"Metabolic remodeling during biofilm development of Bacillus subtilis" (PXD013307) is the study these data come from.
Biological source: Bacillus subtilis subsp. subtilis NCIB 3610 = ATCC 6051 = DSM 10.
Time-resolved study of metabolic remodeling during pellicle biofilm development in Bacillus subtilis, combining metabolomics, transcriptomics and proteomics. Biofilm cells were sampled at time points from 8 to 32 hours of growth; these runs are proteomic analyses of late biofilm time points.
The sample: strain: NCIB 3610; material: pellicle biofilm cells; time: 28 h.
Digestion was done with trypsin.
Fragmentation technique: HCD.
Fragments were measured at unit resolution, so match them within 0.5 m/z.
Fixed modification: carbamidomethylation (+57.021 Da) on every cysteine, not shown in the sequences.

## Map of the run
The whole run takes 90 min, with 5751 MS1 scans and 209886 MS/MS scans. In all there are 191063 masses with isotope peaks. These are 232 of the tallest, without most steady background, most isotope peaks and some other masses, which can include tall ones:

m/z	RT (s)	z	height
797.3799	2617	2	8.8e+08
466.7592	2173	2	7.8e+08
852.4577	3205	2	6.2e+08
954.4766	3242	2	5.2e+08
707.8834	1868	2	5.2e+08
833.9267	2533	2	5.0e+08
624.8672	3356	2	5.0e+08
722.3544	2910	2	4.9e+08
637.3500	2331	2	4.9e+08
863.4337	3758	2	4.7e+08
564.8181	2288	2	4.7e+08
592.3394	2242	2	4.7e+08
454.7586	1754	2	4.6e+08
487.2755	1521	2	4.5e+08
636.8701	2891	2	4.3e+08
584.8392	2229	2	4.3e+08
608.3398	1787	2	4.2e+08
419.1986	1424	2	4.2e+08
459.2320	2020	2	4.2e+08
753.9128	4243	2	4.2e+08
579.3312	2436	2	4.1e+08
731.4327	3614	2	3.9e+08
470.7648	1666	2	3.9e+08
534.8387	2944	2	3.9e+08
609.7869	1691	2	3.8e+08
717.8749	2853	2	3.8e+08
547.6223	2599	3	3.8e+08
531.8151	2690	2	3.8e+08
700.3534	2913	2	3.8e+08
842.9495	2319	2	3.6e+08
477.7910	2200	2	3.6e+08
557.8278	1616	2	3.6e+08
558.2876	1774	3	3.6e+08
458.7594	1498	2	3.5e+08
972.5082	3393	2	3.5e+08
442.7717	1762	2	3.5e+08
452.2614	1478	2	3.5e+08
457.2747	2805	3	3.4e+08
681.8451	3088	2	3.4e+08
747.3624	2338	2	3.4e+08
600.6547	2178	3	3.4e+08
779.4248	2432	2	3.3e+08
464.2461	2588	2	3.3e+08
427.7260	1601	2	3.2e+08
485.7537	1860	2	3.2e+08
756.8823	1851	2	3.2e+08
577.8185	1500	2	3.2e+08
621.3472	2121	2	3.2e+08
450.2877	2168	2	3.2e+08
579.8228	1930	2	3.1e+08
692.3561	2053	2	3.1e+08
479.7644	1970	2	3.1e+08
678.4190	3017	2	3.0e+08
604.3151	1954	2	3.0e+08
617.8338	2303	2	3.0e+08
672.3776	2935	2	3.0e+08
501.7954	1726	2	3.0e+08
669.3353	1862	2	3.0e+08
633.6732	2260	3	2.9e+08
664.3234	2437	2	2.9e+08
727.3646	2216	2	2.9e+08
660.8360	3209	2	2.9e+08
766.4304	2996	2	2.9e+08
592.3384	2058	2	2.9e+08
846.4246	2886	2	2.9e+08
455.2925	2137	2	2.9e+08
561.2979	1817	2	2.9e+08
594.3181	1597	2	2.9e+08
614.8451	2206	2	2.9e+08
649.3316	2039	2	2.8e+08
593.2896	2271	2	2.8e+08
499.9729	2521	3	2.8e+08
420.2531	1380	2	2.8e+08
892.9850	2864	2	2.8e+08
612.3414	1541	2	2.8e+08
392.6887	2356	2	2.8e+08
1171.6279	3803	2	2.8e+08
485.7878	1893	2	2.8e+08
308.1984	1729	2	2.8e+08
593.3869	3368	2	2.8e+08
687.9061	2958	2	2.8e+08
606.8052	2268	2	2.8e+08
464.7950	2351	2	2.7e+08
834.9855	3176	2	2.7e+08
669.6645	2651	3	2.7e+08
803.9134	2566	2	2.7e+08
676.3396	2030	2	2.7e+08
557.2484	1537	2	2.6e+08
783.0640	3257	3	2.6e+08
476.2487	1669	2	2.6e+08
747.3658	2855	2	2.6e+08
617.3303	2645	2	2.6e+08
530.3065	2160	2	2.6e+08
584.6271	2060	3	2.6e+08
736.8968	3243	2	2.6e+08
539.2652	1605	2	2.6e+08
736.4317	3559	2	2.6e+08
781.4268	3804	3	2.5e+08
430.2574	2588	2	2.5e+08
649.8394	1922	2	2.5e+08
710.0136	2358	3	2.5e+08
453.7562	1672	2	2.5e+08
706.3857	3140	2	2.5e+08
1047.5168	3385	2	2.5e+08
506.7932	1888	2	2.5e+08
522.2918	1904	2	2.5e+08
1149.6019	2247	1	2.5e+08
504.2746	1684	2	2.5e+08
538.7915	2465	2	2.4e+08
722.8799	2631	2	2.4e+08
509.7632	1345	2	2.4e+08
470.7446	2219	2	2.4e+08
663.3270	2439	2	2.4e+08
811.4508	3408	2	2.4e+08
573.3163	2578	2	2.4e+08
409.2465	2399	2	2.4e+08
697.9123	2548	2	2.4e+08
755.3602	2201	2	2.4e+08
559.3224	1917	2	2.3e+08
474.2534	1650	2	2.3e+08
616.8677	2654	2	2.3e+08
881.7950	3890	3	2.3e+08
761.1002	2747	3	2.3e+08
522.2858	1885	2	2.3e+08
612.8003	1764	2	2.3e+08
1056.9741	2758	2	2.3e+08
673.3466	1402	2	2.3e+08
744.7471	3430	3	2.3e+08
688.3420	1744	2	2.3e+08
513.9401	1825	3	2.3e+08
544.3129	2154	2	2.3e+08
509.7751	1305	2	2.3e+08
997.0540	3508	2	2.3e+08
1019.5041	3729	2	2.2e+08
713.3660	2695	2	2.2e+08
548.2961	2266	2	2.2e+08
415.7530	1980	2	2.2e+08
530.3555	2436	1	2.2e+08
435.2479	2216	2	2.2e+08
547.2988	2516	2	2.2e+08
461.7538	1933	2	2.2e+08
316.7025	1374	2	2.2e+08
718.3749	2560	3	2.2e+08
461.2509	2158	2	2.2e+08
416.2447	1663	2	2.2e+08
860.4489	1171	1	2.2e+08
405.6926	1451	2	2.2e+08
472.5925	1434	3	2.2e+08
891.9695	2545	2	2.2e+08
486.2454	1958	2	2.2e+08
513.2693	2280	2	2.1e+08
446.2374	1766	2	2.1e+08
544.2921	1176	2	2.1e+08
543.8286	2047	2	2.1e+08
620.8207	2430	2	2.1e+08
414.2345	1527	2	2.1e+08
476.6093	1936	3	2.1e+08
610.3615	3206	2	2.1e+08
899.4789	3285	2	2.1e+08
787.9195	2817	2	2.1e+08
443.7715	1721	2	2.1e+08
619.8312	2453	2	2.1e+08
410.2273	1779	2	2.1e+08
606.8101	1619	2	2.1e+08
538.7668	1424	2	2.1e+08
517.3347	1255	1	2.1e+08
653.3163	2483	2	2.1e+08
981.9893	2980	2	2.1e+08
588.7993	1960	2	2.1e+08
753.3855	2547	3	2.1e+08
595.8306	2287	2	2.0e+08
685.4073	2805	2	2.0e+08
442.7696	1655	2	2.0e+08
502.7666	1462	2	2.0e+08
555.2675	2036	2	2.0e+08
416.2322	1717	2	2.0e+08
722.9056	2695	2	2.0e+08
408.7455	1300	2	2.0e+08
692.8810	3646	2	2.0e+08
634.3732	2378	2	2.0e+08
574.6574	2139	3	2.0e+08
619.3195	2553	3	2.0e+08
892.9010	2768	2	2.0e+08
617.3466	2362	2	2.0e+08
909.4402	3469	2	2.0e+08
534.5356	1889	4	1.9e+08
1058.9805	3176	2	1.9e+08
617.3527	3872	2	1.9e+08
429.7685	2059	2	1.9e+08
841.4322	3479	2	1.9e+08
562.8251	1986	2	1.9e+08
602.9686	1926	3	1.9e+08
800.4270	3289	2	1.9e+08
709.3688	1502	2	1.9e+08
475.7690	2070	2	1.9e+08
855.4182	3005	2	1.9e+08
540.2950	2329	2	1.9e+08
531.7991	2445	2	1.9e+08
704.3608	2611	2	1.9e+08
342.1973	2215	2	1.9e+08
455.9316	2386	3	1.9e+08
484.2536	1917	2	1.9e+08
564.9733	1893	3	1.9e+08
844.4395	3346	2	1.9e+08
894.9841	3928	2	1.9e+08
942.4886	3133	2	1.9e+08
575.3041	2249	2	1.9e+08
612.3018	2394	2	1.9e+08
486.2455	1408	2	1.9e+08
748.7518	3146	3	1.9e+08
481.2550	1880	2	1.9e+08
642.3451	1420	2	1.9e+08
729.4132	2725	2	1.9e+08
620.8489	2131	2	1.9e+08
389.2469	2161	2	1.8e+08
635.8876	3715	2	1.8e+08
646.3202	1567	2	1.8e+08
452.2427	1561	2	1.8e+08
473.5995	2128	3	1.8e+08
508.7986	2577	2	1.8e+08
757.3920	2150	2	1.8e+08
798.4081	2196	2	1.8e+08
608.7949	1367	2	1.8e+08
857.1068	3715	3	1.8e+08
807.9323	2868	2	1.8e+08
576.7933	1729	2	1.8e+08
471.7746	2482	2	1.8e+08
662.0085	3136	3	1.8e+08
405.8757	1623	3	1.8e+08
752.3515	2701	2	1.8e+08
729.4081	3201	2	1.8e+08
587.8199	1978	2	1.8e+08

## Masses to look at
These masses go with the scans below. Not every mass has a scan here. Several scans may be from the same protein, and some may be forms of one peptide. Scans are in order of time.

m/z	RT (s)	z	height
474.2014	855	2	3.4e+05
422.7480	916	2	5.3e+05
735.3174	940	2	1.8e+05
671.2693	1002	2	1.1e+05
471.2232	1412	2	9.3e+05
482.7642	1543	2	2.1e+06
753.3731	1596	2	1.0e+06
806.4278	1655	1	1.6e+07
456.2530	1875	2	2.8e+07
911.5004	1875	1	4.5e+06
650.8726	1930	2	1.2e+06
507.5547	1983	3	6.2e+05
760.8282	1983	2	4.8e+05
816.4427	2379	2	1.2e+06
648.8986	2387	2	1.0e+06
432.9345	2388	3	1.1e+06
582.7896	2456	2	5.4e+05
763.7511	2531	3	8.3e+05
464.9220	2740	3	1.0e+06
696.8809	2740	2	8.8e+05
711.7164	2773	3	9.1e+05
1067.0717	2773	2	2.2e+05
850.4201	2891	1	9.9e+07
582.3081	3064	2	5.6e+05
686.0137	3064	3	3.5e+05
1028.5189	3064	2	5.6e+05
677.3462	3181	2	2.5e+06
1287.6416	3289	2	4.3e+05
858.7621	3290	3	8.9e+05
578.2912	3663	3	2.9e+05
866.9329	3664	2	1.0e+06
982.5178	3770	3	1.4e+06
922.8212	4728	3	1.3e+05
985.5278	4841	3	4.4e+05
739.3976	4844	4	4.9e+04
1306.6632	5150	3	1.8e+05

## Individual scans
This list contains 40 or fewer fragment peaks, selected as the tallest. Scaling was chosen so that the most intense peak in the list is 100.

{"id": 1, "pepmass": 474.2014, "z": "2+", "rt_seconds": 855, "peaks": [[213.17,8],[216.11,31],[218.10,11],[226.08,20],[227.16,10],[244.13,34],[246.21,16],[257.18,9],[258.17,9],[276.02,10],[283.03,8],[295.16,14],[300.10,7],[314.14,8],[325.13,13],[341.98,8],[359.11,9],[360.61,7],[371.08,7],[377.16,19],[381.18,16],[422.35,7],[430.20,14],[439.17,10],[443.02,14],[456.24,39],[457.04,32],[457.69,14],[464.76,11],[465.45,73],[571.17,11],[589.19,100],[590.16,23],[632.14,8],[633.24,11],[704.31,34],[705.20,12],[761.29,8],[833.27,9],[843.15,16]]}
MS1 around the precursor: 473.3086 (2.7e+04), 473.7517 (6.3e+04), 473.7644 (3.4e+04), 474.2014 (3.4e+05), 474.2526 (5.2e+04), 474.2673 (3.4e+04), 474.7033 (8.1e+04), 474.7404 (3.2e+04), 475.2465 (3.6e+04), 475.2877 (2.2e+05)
Assigned peaks:
- y2 +EK, 276.02
- y3 +T, 377.16
- y5 +PD, 589.19
- y5++, 295.16
- y6 +D, 704.31
- y7 +E, 833.27
- b2 +NE, 244.13
- b3 +D, 359.11
- b4 +P, 456.24
- b5 +D, 571.17
- b2-H2O, 226.08
- b3-NH3, 341.98
- b4-NH3, 439.17
- a2, 216.11
- prec-H2O++, 465.45
- y5 isotope, 590.16
- y6 isotope, 705.20
Matches:
1) NEDPDTEK, 0.99
From: Uncharacterized protein YyaP (yyaP, P37508)

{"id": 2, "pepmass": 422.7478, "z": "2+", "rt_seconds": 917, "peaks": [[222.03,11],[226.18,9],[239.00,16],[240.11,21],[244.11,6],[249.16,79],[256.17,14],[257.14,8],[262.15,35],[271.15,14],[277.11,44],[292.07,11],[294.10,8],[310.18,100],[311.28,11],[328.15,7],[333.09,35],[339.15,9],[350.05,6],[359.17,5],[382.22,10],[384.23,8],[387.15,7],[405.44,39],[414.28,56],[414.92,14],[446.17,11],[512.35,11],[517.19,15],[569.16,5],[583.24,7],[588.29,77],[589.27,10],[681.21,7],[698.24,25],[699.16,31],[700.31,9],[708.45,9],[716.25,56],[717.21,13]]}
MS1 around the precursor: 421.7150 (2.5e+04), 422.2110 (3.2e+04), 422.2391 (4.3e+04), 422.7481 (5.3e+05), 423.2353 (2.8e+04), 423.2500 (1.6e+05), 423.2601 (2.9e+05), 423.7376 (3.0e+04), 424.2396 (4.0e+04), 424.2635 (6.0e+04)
Assigned peaks:
- y2 +DK, 262.15
- y3 +A, 333.09
- y4 +I, 446.17
- y5 +A, 517.19
- y6 +A, 588.29
- y7 +Q, 716.25
- y7++, 359.17
- b3 +KQA, 328.15
- b5 +AI, 512.35
- b6 +A, 583.24
- b6++, 292.07
- b7 +D, 698.24
- y2-H2O, 244.11
- b2-H2O, 239.00
- b2-NH3, 240.11
- b3-H2O, 310.18
- b4-NH3, 382.22
- b7-NH3, 681.21
- y6 isotope, 589.27
- y7 isotope, 717.21
Matches:
1) KQAAIADK, 0.99
From: FMN-dependent NADH:quinone oxidoreductase 1 (azoR1, O35022)

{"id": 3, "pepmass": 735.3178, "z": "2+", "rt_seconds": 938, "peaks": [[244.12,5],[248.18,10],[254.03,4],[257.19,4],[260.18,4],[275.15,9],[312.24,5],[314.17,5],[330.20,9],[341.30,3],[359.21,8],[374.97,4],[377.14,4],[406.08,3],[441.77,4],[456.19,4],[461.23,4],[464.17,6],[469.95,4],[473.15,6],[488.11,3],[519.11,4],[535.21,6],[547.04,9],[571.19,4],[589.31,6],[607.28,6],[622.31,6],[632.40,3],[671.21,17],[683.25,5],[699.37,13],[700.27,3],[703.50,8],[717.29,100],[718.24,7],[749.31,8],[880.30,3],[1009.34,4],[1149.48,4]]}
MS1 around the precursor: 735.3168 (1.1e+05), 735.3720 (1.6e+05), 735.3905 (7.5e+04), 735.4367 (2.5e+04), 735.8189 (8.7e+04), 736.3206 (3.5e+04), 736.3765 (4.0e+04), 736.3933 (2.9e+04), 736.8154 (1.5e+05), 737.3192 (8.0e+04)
Assigned peaks:
- y2 +KK, 275.15
- y4 +DE, 519.11
- y6 +TE, 749.31
- y7 +M, 880.30
- y8 +E, 1009.34
- y10++ +GM(ox), 607.28
- y11++ +Q, 671.21
- b4, 314.17
- b5 +M(ox), 461.23
Matches:
1) AGQGM(ox)EMTEDEKK, 0.99
From: FMN-dependent NADH:quinone oxidoreductase 1 (azoR1, O35022)

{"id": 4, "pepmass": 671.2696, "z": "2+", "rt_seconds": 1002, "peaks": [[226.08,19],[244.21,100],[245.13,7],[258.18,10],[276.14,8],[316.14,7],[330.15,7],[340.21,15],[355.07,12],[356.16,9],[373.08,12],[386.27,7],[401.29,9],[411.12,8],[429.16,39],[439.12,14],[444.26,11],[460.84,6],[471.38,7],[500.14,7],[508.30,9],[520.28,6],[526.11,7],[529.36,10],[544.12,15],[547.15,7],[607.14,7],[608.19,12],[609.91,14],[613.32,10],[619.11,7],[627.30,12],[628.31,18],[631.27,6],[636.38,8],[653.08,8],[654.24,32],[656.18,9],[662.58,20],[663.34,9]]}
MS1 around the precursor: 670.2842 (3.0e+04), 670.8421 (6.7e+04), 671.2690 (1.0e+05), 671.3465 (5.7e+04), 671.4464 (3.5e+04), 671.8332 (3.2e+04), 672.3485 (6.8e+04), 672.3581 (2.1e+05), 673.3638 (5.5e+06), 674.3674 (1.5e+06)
Assigned peaks:
- y2 +EK, 276.14
- y4 +ED, 520.28
- y2-H2O, 258.18
- y3-H2O, 373.08
- b5-NH3, 444.26
- prec-H2O++, 662.58
Matches:
1) AGQGM(ox)EMTEDEK, 0.65
2) AGQGMEM(ox)TEDEK, 0.25
From: FMN-dependent NADH:quinone oxidoreductase 1 (azoR1, O35022)

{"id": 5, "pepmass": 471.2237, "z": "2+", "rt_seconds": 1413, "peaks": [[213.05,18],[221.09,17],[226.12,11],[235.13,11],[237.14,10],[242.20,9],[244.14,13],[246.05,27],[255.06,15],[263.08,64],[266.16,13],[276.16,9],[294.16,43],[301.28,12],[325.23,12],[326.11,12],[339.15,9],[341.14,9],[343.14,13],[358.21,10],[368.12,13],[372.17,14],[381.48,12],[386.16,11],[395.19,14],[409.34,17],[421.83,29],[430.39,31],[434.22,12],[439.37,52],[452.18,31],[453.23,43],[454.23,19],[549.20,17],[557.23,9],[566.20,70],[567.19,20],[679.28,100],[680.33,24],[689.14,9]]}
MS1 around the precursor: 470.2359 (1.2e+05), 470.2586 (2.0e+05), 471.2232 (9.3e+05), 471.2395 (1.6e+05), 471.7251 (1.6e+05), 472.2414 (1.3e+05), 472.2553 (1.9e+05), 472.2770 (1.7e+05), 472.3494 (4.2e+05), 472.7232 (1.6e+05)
Assigned peaks:
- y2 +FK, 294.16
- y3 +T, 395.19
- y4 +G, 452.18
- y5 +N, 566.20
- y6 +I, 679.28
- b2 +DM(ox), 263.08
- y2-H2O, 276.16
- y4-H2O, 434.22
- y5-NH3, 549.20
- y5 isotope, 567.19
- y6 isotope, 680.33
Matches:
1) DM(ox)INGTFK, 0.99
From: FMN-dependent NADH:quinone oxidoreductase 1 (azoR1, O35022)

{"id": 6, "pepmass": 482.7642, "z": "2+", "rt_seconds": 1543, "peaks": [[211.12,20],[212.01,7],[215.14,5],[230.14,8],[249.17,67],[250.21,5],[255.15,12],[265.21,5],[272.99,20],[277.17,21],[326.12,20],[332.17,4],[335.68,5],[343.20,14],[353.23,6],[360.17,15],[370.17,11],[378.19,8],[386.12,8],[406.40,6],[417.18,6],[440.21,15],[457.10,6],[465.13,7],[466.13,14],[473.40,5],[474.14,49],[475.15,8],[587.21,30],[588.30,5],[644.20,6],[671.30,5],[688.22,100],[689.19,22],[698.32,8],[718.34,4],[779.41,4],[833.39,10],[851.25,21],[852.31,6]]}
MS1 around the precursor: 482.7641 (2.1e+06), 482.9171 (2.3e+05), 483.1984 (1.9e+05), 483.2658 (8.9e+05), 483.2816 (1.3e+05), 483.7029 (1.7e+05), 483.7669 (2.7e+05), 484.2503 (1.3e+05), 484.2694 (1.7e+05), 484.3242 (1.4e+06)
Assigned peaks:
- y4, 474.14
- y5 +I, 587.21
- y6 +T, 688.22
- y7 +Y, 851.25
- b2 +LY, 277.17
- b3 +T, 378.19
- y3-NH3, 343.20
- y4-NH3, 457.10
- y6-NH3, 671.30
- y7-H2O, 833.39
- a2, 249.17
- y3 or b3-H2O, 360.17
- y4 isotope, 475.15
- y6 isotope, 689.19
- y7 isotope, 852.31
Matches:
1) LYTINANR, 0.90
From: PemK domain protein (zpaH, S5E0Y1)

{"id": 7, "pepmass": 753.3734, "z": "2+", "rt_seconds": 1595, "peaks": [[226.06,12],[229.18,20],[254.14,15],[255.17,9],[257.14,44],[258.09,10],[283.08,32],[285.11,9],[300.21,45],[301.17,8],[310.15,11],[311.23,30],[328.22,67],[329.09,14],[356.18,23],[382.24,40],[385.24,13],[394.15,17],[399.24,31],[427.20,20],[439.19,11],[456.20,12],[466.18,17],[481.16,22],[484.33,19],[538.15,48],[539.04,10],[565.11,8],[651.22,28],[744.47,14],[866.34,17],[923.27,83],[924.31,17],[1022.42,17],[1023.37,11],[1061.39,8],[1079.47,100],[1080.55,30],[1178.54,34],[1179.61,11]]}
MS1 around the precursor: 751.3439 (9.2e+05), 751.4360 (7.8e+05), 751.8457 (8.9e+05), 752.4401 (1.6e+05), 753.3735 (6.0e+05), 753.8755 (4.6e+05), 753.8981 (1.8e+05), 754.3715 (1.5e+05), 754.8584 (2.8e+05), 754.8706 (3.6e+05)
Assigned peaks:
- y3 +CSK, 394.15
- y4 +S, 481.16
- y5 +G, 538.15
- y6 +L, 651.22
- y8 +SQ, 866.34
- y9 +G, 923.27
- y10 +V, 1022.42
- y11 +G, 1079.47
- y12 +V, 1178.54
- b4, 257.14
- b5 +A, 328.22
- b6 +V, 427.20
- b7 +G, 484.33
- y11-H2O, 1061.39
- b5-H2O, 310.15
- b7-H2O, 466.18
- b8-H2O, 565.11
- a4, 229.18
- a5, 300.21
- a6, 399.24
- a7, 456.20
- prec-H2O++, 744.47
- y5 isotope, 539.04
- y9 isotope, 924.31
- y10 isotope, 1023.37
- y11 isotope, 1080.55
- y12 isotope, 1179.61
Matches:
1) AGAGAVGVGSQLGSCSK, 0.99
From: 2-dehydro-3-deoxy-phosphogluconate aldolase (kdgA, P50846)

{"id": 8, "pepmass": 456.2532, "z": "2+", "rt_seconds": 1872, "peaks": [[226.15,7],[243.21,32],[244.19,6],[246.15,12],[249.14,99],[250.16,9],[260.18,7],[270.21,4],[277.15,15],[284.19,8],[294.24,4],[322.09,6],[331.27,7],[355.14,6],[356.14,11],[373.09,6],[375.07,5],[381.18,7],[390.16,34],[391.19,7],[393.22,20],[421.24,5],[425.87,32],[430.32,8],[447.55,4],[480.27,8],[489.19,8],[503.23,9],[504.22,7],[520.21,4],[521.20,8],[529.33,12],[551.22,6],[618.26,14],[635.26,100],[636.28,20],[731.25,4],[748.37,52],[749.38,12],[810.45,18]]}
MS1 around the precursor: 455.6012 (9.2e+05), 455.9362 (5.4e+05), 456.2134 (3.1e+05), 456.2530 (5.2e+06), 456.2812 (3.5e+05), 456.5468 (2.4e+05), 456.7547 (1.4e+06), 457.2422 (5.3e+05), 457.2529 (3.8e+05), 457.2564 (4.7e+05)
Assigned peaks:
- y2 +VK, 246.15
- y3 +F, 393.22
- y4 +Q, 521.20
- y5 +N, 635.26
- y6 +L, 748.37
- b2 +YL, 277.15
- b3 +N, 391.19
- y4-H2O, 503.23
- y5-NH3, 618.26
- b3-H2O, 373.09
- a2, 249.14
- y5 isotope, 636.28
- y6 isotope, 749.38
Matches:
1) YLNQFVK, 0.99
From: FMN-dependent NADH:quinone oxidoreductase 1 (azoR1, O35022)

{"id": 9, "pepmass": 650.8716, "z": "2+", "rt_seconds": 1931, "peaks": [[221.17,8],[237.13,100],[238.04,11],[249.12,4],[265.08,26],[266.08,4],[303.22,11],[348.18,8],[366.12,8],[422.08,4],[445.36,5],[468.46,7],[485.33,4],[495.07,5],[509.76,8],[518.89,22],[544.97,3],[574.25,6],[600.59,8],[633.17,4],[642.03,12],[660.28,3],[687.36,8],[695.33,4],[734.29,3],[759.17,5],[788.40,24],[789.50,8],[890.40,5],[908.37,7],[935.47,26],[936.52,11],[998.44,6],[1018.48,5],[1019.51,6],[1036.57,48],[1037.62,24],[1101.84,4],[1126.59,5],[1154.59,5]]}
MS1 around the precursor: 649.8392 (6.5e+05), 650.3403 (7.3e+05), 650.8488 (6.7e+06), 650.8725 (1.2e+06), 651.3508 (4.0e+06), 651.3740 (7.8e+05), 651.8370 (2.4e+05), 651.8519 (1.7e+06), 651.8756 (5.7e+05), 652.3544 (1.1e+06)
Assigned peaks: no assignments
Matches: none found

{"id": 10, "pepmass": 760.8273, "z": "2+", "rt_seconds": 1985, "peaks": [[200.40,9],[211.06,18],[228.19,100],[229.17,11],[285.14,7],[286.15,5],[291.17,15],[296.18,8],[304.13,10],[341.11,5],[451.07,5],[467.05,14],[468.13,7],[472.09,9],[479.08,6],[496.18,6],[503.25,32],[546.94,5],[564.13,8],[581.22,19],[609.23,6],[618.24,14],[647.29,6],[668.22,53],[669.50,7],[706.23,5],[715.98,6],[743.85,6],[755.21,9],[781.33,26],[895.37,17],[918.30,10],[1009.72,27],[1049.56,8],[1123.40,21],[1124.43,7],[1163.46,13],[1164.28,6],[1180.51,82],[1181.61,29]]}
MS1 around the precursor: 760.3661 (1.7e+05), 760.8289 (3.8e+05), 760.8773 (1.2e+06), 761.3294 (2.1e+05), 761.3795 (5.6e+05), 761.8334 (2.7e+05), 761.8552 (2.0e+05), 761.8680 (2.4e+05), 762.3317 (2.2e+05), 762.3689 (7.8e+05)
Assigned peaks:
- y3 +SGK, 291.17
- y5 +PD, 503.25
- y6 +D, 618.24
- y7 +H, 755.21
- y8 +Y, 918.30
- y9 +M, 1049.56
- b4, 472.09
- y10-H2O++, 609.23
Matches:
1) GDIWMYHDPDSGK, 0.90
From: PemK domain protein (zpaH, S5E0Y1)

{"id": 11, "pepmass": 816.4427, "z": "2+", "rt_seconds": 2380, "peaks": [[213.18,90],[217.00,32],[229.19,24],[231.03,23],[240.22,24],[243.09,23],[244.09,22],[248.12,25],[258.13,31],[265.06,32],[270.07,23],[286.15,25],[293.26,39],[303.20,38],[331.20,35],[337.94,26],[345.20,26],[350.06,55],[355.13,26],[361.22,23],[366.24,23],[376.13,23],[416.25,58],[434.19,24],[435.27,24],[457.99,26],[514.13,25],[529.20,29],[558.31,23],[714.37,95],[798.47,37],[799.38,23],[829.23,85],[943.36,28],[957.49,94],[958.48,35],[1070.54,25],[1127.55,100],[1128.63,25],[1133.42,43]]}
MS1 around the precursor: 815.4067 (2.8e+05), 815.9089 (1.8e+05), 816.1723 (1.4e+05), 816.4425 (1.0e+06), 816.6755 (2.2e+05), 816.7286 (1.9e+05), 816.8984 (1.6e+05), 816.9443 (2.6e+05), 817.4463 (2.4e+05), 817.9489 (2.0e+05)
Assigned peaks:
- y2 +QR, 303.20
- y3 +L, 416.25
- y4 +I, 529.20
- y6 +GQ, 714.37
- y7 +D, 829.23
- y8 +Q, 957.49
- y9 +I, 1070.54
- y10 +G, 1127.55
- b2 +IV, 213.18
- b3 +Y, 376.13
- y2-NH3, 286.15
- y8 isotope, 958.48
- y10 isotope, 1128.63
Matches:
1) IVYEGIQDGQILQR, 0.99
From: Uncharacterized lipoprotein YqeF (yqeF, P54451)

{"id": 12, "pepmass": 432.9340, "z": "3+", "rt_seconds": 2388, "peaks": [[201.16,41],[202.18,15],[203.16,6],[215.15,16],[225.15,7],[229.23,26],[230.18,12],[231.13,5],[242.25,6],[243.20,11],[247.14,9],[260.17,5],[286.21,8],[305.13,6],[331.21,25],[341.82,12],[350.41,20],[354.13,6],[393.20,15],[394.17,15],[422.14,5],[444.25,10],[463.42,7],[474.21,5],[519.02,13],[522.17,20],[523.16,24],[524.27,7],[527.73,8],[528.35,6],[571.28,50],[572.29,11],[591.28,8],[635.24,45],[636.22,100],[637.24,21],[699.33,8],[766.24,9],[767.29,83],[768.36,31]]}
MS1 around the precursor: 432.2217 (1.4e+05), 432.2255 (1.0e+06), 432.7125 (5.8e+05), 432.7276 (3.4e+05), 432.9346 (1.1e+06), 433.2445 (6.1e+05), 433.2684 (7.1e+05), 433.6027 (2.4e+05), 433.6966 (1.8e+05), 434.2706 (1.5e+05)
Assigned peaks:
- y4, 474.21
- y5 +P, 571.28
- y5++, 286.21
- y6 +K, 699.33
- y6++, 350.41
- y8++ +LI, 463.42
- y9++ +E, 527.73
- b2 +EI, 243.20
- y9-H2O++, 519.02
- b2-H2O, 225.15
- b3-H2O, 354.13
- a2, 215.15
- y5 isotope, 572.29
Matches:
1) EIELIKPSIVR, 0.98
From: PemK domain protein (zpaH, S5E0Y1)

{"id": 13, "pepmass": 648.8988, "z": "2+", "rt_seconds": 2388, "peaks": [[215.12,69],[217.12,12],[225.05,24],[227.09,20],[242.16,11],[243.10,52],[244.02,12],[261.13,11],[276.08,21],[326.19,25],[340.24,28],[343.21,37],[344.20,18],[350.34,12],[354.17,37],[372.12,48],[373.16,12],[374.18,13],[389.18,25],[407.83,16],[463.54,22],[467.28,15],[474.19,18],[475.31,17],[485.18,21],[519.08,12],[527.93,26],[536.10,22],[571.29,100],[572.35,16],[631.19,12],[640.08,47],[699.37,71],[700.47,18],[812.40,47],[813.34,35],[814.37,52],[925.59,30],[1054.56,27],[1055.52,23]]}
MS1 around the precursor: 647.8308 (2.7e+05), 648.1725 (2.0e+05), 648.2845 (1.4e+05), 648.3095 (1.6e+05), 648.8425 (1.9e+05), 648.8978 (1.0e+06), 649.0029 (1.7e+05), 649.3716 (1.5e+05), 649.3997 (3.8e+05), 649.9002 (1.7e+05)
Same neutral mass as scan 12, at another charge and at about the same time. The peaks in common include that scan's b2, y4, y5, y6, y6++, y8++ and y9++.
Assigned peaks:
- y4, 474.19
- y5 +P, 571.29
- y6 +K, 699.37
- y6++, 350.34
- y7 +I, 812.40
- y8 +L, 925.59
- y8++, 463.54
- y9 +E, 1054.56
- y9++, 527.93
- b2 +EI, 243.10
- b3 +E, 372.12
- b4 +L, 485.18
- b2-H2O, 225.05
- b3-H2O, 354.17
- b4-H2O, 467.28
- a2, 215.12
- prec-H2O++, 640.08
- b3 isotope, 373.16
- y5 isotope, 572.35
- y6 isotope, 700.47
- y9 isotope, 1055.52
Matches:
1) EIELIKPSIVR, 0.99
From: PemK domain protein (zpaH, S5E0Y1)

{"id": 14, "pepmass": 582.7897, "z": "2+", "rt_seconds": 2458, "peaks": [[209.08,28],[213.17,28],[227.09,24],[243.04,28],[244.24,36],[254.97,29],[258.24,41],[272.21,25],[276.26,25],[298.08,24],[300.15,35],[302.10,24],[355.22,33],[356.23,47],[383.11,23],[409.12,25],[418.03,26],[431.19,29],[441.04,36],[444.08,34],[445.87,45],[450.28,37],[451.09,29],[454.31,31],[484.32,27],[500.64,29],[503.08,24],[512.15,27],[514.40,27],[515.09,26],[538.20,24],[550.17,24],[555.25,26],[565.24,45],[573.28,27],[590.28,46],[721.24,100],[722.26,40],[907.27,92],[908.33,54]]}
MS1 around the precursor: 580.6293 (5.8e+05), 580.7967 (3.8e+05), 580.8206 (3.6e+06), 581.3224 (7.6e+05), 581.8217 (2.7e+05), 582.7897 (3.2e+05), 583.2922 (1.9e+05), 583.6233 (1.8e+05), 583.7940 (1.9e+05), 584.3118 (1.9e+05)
Assigned peaks:
- y2 +EK, 276.26
- y4 +NL, 503.08
- y5 +S, 590.28
- y6 +M, 721.24
- y7 +W, 907.27
- y7++, 454.31
- b3 +SGL, 258.24
- b4 +W, 444.08
- y6 isotope, 722.26
- y7 isotope, 908.33
Matches:
1) SGLWMSNLEK, 0.99
From: Uncharacterized protein YoaO (yoaO, O34985)

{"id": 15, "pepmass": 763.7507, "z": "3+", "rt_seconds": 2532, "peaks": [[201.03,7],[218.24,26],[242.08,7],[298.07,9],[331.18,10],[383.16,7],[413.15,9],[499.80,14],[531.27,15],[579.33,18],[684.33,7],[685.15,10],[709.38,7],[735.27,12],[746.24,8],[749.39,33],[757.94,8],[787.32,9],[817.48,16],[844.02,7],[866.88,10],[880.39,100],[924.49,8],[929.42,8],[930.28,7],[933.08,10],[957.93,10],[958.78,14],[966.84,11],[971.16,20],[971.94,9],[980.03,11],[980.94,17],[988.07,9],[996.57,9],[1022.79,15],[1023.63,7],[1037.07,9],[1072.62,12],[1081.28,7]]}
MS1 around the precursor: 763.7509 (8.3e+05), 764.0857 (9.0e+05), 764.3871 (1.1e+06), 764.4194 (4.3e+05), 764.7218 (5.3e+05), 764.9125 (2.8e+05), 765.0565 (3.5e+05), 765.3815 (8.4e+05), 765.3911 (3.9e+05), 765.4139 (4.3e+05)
Assigned peaks:
- y2 +AK, 218.24
- y3 +I, 331.18
- y5 +VT, 531.27
- b11++, 579.33
- b13++ +PN, 684.33
- b14+++ +E, 499.80
- b16++ +FD, 880.39
- b17++ +V, 929.42
- y2-NH3, 201.03
- b18-H2O++, 971.16
- y14++ or b14++, 749.39
- b18++ or y19-H2O++, 980.03
- prec-H2O+++, 757.94
Matches:
1) RRPGIIVGYSGPNEFDVTIAK, 0.90
From: PemK domain protein (zpaH, S5E0Y1)

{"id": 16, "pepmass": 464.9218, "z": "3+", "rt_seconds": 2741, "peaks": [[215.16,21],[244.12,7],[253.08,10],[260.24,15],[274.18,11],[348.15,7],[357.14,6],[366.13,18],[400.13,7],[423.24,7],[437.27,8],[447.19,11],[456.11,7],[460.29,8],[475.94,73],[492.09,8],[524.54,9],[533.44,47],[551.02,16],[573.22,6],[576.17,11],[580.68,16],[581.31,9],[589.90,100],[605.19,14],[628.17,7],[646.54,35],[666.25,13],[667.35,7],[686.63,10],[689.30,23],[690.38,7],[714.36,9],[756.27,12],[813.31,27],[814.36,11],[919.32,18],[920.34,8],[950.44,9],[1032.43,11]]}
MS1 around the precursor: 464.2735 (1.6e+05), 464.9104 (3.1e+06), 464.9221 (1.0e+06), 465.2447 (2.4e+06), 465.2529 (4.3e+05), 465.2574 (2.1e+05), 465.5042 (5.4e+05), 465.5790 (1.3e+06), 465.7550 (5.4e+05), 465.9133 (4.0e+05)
Assigned peaks:
- y3 +NWK, 447.19
- y4 +E, 576.17
- y5 +L, 689.30
- y10++, 646.54
- b4, 492.09
- b5 +L, 605.19
- y9-H2O++, 573.22
- b7-H2O++, 400.13
- y5 isotope, 690.38
Matches:
1) TKFDLVLENWK, 0.98
From: PemK domain protein (zpaH, S5E0Y1)

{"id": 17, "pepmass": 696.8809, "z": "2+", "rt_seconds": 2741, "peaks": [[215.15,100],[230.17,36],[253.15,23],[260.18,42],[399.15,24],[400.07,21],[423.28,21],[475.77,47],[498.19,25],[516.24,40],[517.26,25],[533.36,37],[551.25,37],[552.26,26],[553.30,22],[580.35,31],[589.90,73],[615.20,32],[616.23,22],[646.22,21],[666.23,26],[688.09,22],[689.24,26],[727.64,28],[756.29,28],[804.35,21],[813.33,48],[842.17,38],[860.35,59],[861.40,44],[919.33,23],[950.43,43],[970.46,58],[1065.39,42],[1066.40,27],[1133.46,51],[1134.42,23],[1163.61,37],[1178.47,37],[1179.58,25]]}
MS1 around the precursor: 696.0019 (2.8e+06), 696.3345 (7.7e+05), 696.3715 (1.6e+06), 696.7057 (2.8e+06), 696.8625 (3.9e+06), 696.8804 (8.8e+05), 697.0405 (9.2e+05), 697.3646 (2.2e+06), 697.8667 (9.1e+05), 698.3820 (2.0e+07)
Assigned peaks:
- y5, 689.24
- y9, 1163.61
- y10++ +K, 646.22
- b2 +TK, 230.17
- prec-H2O++, 688.09
Matches:
1) TKFDLVLENWK, 0.90
From: PemK domain protein (zpaH, S5E0Y1)

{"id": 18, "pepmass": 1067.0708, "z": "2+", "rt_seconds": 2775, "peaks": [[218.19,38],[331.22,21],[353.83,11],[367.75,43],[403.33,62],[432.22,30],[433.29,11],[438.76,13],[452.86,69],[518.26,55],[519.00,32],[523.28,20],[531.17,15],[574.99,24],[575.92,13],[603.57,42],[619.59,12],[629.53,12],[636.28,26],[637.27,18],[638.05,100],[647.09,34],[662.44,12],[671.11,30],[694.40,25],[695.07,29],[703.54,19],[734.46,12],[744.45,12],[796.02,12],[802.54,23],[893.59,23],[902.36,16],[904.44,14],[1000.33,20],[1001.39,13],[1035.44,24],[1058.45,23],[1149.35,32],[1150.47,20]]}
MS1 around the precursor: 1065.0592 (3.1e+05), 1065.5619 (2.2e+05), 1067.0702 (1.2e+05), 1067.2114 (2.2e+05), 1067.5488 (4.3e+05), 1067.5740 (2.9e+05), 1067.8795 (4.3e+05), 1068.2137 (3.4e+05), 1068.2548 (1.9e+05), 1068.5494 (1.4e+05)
Against scan 15, this peptide measures about 156.10 Da lighter. Recurring here: that scan's y2, y3 and y5.
Assigned peaks:
- y2 +AK, 218.19
- y3 +I, 331.22
- y4 +T, 432.22
- y5 +V, 531.17
- b6, 636.28
- b10, 1000.33
- b14++, 744.45
- y8-H2O, 904.44
- y4 isotope, 433.29
- b10 isotope, 1001.39
Matches:
1) RPGIIVGYSGPNEFDVTIAK, 0.90
From: PemK domain protein (zpaH, S5E0Y1)

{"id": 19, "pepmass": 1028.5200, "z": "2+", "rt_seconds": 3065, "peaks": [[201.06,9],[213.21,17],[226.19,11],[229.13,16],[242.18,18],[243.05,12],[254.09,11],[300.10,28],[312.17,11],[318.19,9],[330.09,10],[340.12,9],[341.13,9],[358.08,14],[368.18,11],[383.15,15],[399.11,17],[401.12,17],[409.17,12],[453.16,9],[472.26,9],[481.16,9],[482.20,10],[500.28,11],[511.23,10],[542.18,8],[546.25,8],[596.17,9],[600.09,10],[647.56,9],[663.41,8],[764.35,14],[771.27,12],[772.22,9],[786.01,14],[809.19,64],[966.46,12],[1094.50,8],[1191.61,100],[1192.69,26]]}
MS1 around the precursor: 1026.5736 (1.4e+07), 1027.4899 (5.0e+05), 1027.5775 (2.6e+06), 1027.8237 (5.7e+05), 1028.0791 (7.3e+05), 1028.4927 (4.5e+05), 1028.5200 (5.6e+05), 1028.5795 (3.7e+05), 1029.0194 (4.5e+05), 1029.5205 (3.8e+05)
Assigned peaks:
- y3 +SFR, 409.17
- y8, 966.46
- y10 +GA, 1094.50
- y11 +P, 1191.61
- y11++, 596.17
- b3 +AVE, 300.10
- b4 +V, 399.11
- b5 +T, 500.28
- b6 +Y, 663.41
- b5-H2O, 482.20
- a5, 472.26
- b7 or y6, 764.35
- y11 isotope, 1192.69
Matches:
1) AVEVTYTTPGASDIIESFR, 0.99
From: 2-dehydro-3-deoxy-phosphogluconate aldolase (kdgA, P50846)

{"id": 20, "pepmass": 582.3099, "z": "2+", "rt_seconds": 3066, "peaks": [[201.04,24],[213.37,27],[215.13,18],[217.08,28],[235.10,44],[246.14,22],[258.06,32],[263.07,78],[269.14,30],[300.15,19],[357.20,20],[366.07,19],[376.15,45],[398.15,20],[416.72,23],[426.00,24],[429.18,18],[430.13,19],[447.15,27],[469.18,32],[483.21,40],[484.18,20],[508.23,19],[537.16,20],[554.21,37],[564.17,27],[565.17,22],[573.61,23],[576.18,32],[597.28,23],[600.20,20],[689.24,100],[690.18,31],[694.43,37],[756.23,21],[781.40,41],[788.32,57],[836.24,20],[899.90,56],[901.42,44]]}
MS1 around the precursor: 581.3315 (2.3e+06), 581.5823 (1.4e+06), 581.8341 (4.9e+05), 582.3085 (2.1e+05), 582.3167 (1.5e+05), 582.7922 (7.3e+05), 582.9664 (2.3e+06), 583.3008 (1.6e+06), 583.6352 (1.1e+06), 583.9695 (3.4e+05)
Compared with scan 16, this peptide measures about 229.14 Da lighter. The peaks in common include that scan's y3, y4 and y5. Shifted by that mass: that scan's b4 to 263.07 (b2 here), b5 to 376.15 (b3 here).
Assigned peaks:
- y3 +NWK, 447.15
- y4 +E, 576.18
- y5 +L, 689.24
- y6 +V, 788.32
- y7 +L, 901.42
- b2 +FD, 263.07
- b3 +L, 376.15
- y3-H2O, 429.18
- y3-NH3, 430.13
- a2, 235.10
- y5 isotope, 690.18
Matches:
1) FDLVLENWK, 0.99
From: PemK domain protein (zpaH, S5E0Y1)

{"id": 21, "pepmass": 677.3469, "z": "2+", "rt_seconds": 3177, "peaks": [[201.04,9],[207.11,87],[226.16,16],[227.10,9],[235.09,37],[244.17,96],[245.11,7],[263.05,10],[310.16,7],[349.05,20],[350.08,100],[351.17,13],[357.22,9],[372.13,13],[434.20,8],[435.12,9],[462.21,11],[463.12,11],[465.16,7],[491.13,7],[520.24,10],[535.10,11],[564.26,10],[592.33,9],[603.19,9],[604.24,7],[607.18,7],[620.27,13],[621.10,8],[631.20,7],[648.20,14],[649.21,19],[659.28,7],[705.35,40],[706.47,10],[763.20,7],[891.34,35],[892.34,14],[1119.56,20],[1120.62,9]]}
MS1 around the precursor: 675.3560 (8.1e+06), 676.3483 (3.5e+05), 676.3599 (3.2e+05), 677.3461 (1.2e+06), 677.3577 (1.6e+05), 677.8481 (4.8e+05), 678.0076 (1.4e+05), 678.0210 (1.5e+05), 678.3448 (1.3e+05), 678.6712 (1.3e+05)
Assigned peaks:
- y2 +PK, 244.17
- y3 +I, 357.22
- y4 +Y, 520.24
- y5 +Q, 648.20
- y6 +G, 705.35
- y7 +W, 891.34
- y9 +DL, 1119.56
- b2 +SF, 235.09
- b3 +D, 350.08
- b4 +L, 463.12
- b5 +W, 649.21
- y2-H2O, 226.16
- a2, 207.11
- a4, 435.12
- b3 isotope, 351.17
- y6 isotope, 706.47
- y7 isotope, 892.34
- y9 isotope, 1120.62
Matches:
1) SFDLWGQYIPK, 0.99
From: Uncharacterized protein YyaP (yyaP, P37508)

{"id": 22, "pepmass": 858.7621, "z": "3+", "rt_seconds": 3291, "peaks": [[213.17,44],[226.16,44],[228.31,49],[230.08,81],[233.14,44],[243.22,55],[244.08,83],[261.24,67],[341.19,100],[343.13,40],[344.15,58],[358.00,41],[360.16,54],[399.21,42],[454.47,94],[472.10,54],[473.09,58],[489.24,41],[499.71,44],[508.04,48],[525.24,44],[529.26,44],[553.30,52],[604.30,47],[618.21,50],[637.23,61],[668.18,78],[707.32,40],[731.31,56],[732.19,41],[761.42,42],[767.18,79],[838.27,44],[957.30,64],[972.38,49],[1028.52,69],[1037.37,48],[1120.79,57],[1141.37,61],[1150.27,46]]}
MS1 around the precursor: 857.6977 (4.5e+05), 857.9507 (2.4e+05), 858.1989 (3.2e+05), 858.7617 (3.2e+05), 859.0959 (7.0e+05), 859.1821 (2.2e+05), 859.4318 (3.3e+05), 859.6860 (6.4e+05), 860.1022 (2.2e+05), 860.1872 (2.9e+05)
Assigned peaks:
- y2 +NK, 261.24
- y3 +V, 360.16
- y4 +E, 489.24
- y5 +E, 618.21
- y6 +L, 731.31
- b2 +TQ, 230.08
- b3 +N, 344.15
- b4 +E, 473.09
Matches:
1) TQNEIDNQAIFINDNILEEVNK, 0.90
From: Uncharacterized protein YyaP (yyaP, P37508)

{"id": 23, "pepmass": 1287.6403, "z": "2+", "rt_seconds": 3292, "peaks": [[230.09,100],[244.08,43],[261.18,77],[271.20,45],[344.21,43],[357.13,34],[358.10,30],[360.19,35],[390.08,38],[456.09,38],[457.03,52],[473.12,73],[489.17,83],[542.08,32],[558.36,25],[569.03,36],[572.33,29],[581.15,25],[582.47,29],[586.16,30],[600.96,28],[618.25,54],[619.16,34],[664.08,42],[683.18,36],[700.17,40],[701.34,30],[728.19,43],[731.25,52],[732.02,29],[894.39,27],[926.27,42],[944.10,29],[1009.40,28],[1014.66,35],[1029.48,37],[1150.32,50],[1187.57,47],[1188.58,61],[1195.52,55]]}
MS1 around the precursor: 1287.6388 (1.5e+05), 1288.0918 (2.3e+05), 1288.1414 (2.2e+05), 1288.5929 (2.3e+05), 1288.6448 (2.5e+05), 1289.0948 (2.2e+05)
Same neutral mass as scan 22, in a different charge state and at about the same time. Recurring here: that scan's b2, b3, b4, y2, y3, y4, y5 and y6.
Assigned peaks:
- y2 +NK, 261.18
- y3 +V, 360.19
- y4 +E, 489.17
- y5 +E, 618.25
- y6 +L, 731.25
- y10, 1187.57
- b2 +TQ, 230.09
- b3 +N, 344.21
- b4 +E, 473.12
- b5 +I, 586.16
- b9, 1014.66
- b4-NH3, 456.09
- b6-H2O, 683.18
- b8-NH3, 926.27
- a5, 558.36
Matches:
1) TQNEIDNQAIFINDNILEEVNK, 0.99
From: Uncharacterized protein YyaP (yyaP, P37508)

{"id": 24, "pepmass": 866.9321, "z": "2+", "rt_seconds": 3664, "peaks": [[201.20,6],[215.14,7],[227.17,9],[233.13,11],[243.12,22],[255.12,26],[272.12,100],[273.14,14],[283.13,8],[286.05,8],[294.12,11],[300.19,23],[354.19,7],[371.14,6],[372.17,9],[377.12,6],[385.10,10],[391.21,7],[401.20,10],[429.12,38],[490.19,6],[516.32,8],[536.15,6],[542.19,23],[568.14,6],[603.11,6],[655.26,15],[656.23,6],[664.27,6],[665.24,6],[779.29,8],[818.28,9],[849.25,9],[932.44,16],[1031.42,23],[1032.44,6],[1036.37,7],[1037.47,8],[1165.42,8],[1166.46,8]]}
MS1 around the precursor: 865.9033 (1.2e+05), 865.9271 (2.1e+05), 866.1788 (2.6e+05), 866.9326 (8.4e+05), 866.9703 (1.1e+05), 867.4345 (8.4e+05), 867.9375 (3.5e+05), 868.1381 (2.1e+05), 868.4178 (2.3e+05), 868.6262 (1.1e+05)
Assigned peaks:
- y2 +SH, 243.12
- y3 +E, 372.17
- y4 +G, 429.12
- y5 +I, 542.19
- y6 +I, 655.26
- y7 +Y, 818.28
- y8 +N, 932.44
- y9 +V, 1031.42
- b2 +WI, 300.19
- b3 +T, 401.20
- y3-H2O, 354.19
- b2-NH3, 283.13
- a2, 272.12
- y6 isotope, 656.23
- y9 isotope, 1032.44
Matches:
1) WITDSVVNYIIGESH, 0.99
From: PemK domain protein (zpaH, S5E0Y1)

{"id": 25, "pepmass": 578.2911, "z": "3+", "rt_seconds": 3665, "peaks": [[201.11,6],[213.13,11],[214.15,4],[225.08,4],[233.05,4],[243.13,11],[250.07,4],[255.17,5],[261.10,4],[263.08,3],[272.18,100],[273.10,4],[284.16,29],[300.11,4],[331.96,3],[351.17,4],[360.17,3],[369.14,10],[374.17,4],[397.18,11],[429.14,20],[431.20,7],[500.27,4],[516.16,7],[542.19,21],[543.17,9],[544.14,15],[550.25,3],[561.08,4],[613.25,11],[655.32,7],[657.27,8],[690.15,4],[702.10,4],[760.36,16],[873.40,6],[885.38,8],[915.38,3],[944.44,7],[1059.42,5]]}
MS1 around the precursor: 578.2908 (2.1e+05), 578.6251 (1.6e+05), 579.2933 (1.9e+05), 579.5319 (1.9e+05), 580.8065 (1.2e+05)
Same neutral mass as scan 24, at another charge and at about the same time. Recurring here: scan 24's b2, y2, y4, y5 and y6.
Assigned peaks:
- y2 +SH, 243.13
- y4 +GE, 429.14
- y5 +I, 542.19
- y6 +I, 655.32
- b2 +WI, 300.11
- b4 +TD, 516.16
- b8, 915.38
- y2-H2O, 225.08
- a2, 272.18
- y5 isotope, 543.17
Matches:
1) WITDSVVNYIIGESH, 0.99
From: PemK domain protein (zpaH, S5E0Y1)

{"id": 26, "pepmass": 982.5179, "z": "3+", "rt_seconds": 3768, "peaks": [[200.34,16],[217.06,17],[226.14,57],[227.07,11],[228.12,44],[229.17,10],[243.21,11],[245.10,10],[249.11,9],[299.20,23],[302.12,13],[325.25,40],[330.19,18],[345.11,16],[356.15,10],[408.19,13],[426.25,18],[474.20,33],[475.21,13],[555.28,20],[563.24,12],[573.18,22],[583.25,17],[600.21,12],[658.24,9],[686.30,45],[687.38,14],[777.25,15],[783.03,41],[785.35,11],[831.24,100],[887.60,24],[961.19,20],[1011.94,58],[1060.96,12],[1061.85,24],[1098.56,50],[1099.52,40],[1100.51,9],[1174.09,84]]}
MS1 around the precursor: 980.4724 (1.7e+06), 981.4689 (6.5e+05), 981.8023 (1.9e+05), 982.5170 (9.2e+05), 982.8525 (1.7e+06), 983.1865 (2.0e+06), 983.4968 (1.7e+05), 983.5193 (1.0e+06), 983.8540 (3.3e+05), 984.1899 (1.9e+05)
Assigned peaks:
- y3 +WLR, 474.20
- y5 +PD, 686.30
- y6 +V, 785.35
- y9 +PSE, 1098.56
- y15++, 831.24
- y16++ +I, 887.60
- y17++ +F, 961.19
- y18++ +T, 1011.94
- y19++ +V, 1060.96
- y21++ +PQ, 1174.09
- b2 +NL, 228.12
- b3 +A, 299.20
- b4 +G, 356.15
- b6 +PF, 600.21
- b6-NH3, 583.25
- y3 isotope, 475.21
- y5 isotope, 687.38
- y9 isotope, 1099.52
Matches:
1) NLAGPFPQVTFIPTGGIHPSEVPDWLR, 0.99
From: 2-dehydro-3-deoxy-phosphogluconate aldolase (kdgA, P50846)

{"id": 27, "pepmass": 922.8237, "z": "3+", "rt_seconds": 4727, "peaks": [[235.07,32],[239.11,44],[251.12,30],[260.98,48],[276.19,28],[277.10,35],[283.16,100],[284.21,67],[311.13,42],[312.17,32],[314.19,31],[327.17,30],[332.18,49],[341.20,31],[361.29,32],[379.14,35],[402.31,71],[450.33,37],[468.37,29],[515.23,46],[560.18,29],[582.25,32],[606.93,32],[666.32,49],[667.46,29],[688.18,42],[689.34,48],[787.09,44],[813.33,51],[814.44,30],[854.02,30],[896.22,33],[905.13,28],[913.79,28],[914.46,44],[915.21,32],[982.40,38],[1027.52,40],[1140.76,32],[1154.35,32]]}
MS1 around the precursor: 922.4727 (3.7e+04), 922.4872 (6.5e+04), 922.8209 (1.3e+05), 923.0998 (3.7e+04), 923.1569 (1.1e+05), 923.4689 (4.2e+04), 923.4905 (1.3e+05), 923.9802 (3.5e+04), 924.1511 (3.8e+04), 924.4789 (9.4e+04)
Assigned peaks:
- y3 +TLK, 361.29
- y6 +GFT, 666.32
- y7 +F, 813.33
- y8 +T, 914.46
- y9 +L, 1027.52
- b2 +TH, 239.11
- b4 +YI, 515.23
- b9, 982.40
- y7 isotope, 814.44
Matches:
1) THYIPGVLTPSEIMEALTFGFTTLK, 0.90
From: 2-dehydro-3-deoxy-phosphogluconate aldolase (kdgA, P50846)

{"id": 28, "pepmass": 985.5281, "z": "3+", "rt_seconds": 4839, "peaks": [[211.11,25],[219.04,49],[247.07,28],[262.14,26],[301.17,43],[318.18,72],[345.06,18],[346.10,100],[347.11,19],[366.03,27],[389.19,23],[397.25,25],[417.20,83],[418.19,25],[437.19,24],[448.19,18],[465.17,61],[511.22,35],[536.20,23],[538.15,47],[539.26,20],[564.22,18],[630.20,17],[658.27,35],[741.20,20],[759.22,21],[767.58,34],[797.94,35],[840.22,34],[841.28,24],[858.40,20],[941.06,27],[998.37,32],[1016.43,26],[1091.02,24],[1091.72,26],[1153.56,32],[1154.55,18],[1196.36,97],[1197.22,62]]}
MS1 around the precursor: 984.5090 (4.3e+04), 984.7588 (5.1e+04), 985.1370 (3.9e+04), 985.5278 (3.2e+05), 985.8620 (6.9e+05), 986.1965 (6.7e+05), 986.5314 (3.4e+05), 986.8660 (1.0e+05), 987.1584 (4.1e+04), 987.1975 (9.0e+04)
Assigned peaks:
- y2 +SR, 262.14
- y4 +YL, 538.15
- y8, 1016.43
- y9 +H, 1153.56
- y13++, 767.58
- y16++ +FTV, 941.06
- y17++ +N, 998.37
- y18++ +W, 1091.02
- y20++ +PL, 1196.36
- y20+++, 797.94
- b3 +VVF, 346.10
- b4 +A, 417.20
- b5 +F, 564.22
- y15-H2O++, 858.40
- a3, 318.18
- a4, 389.19
- a5, 536.20
- b4 isotope, 418.19
- y4 isotope, 539.26
- y9 isotope, 1154.55
Matches:
1) VVFAFPLWNFTVPAVLHTYVDYLSR, 0.90
From: FMN-dependent NADH:quinone oxidoreductase 1 (azoR1, O35022)

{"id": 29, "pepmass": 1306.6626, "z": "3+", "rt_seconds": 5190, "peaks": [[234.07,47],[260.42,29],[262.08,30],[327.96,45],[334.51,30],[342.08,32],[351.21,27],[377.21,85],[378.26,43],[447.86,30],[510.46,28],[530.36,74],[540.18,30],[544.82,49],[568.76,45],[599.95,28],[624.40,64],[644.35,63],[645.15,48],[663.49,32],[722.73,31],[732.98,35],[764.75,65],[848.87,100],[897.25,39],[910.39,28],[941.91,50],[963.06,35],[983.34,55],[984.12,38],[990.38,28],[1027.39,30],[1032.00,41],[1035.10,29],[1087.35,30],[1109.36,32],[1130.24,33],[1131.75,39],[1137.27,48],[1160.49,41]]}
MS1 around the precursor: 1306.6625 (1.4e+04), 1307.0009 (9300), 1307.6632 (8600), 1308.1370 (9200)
Assigned peaks: no assignments
Matches: not identified

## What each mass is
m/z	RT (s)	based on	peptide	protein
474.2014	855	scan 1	NEDPDTEK	yyaP
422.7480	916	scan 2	KQAAIADK	azoR1
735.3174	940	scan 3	AGQGM(ox)EMTEDEKK	azoR1
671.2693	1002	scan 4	AGQGM(ox)EMTEDEK (site uncertain)	azoR1
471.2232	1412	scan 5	DM(ox)INGTFK	azoR1
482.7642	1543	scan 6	LYTINANR	zpaH
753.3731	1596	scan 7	AGAGAVGVGSQLGSCSK	kdgA
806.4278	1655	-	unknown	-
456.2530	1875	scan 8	YLNQFVK	azoR1
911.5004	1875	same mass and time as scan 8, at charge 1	YLNQFVK	azoR1
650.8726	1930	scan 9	unknown	-
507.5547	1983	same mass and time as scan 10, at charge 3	GDIWMYHDPDSGK	zpaH
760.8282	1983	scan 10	GDIWMYHDPDSGK	zpaH
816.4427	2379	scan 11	IVYEGIQDGQILQR	yqeF
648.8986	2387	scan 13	EIELIKPSIVR	zpaH
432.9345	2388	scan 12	EIELIKPSIVR	zpaH
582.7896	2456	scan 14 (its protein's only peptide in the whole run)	SGLWMSNLEK	yoaO (rests on one peptide)
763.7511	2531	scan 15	RRPGIIVGYSGPNEFDVTIAK	zpaH
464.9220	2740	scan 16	TKFDLVLENWK	zpaH
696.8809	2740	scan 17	TKFDLVLENWK	zpaH
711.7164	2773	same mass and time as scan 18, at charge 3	RPGIIVGYSGPNEFDVTIAK	zpaH
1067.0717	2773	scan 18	RPGIIVGYSGPNEFDVTIAK	zpaH
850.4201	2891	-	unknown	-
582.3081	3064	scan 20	FDLVLENWK	zpaH
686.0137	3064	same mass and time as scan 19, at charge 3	AVEVTYTTPGASDIIESFR	kdgA
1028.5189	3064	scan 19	AVEVTYTTPGASDIIESFR	kdgA
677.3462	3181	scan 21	SFDLWGQYIPK	yyaP
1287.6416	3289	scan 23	TQNEIDNQAIFINDNILEEVNK	yyaP
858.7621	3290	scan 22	TQNEIDNQAIFINDNILEEVNK	yyaP
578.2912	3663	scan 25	WITDSVVNYIIGESH	zpaH
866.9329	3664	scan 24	WITDSVVNYIIGESH	zpaH
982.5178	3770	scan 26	NLAGPFPQVTFIPTGGIHPSEVPDWLR	kdgA
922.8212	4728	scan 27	THYIPGVLTPSEIMEALTFGFTTLK	kdgA
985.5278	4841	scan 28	VVFAFPLWNFTVPAVLHTYVDYLSR	azoR1
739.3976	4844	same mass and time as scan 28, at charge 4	VVFAFPLWNFTVPAVLHTYVDYLSR	azoR1
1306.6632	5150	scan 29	unknown	-

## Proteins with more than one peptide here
- Scans 1, 21, 22 and 23: 3 peptides of Uncharacterized protein YyaP (yyaP, P37508). These scans cover residues 56-74 and 91-112 of its 188 residues.
- Scans 2, 3, 4, 5, 8 and 28: 6 peptides of FMN-dependent NADH:quinone oxidoreductase 1 (azoR1, O35022). These scans cover residues 55-89 and 93-117 of its 208 residues.
- Scans 6, 10, 12, 13, 15, 16, 17, 18, 20, 24 and 25: 8 peptides of PemK domain protein (zpaH, S5E0Y1). These scans cover residues 7-40, 48-69, 73-80 and 95-109 of its 109 residues.
- Scans 7, 19, 26 and 27: 4 peptides of 2-dehydro-3-deoxy-phosphogluconate aldolase (kdgA, P50846). These scans cover residues 41-59, 106-130 and 144-187 of its 196 residues.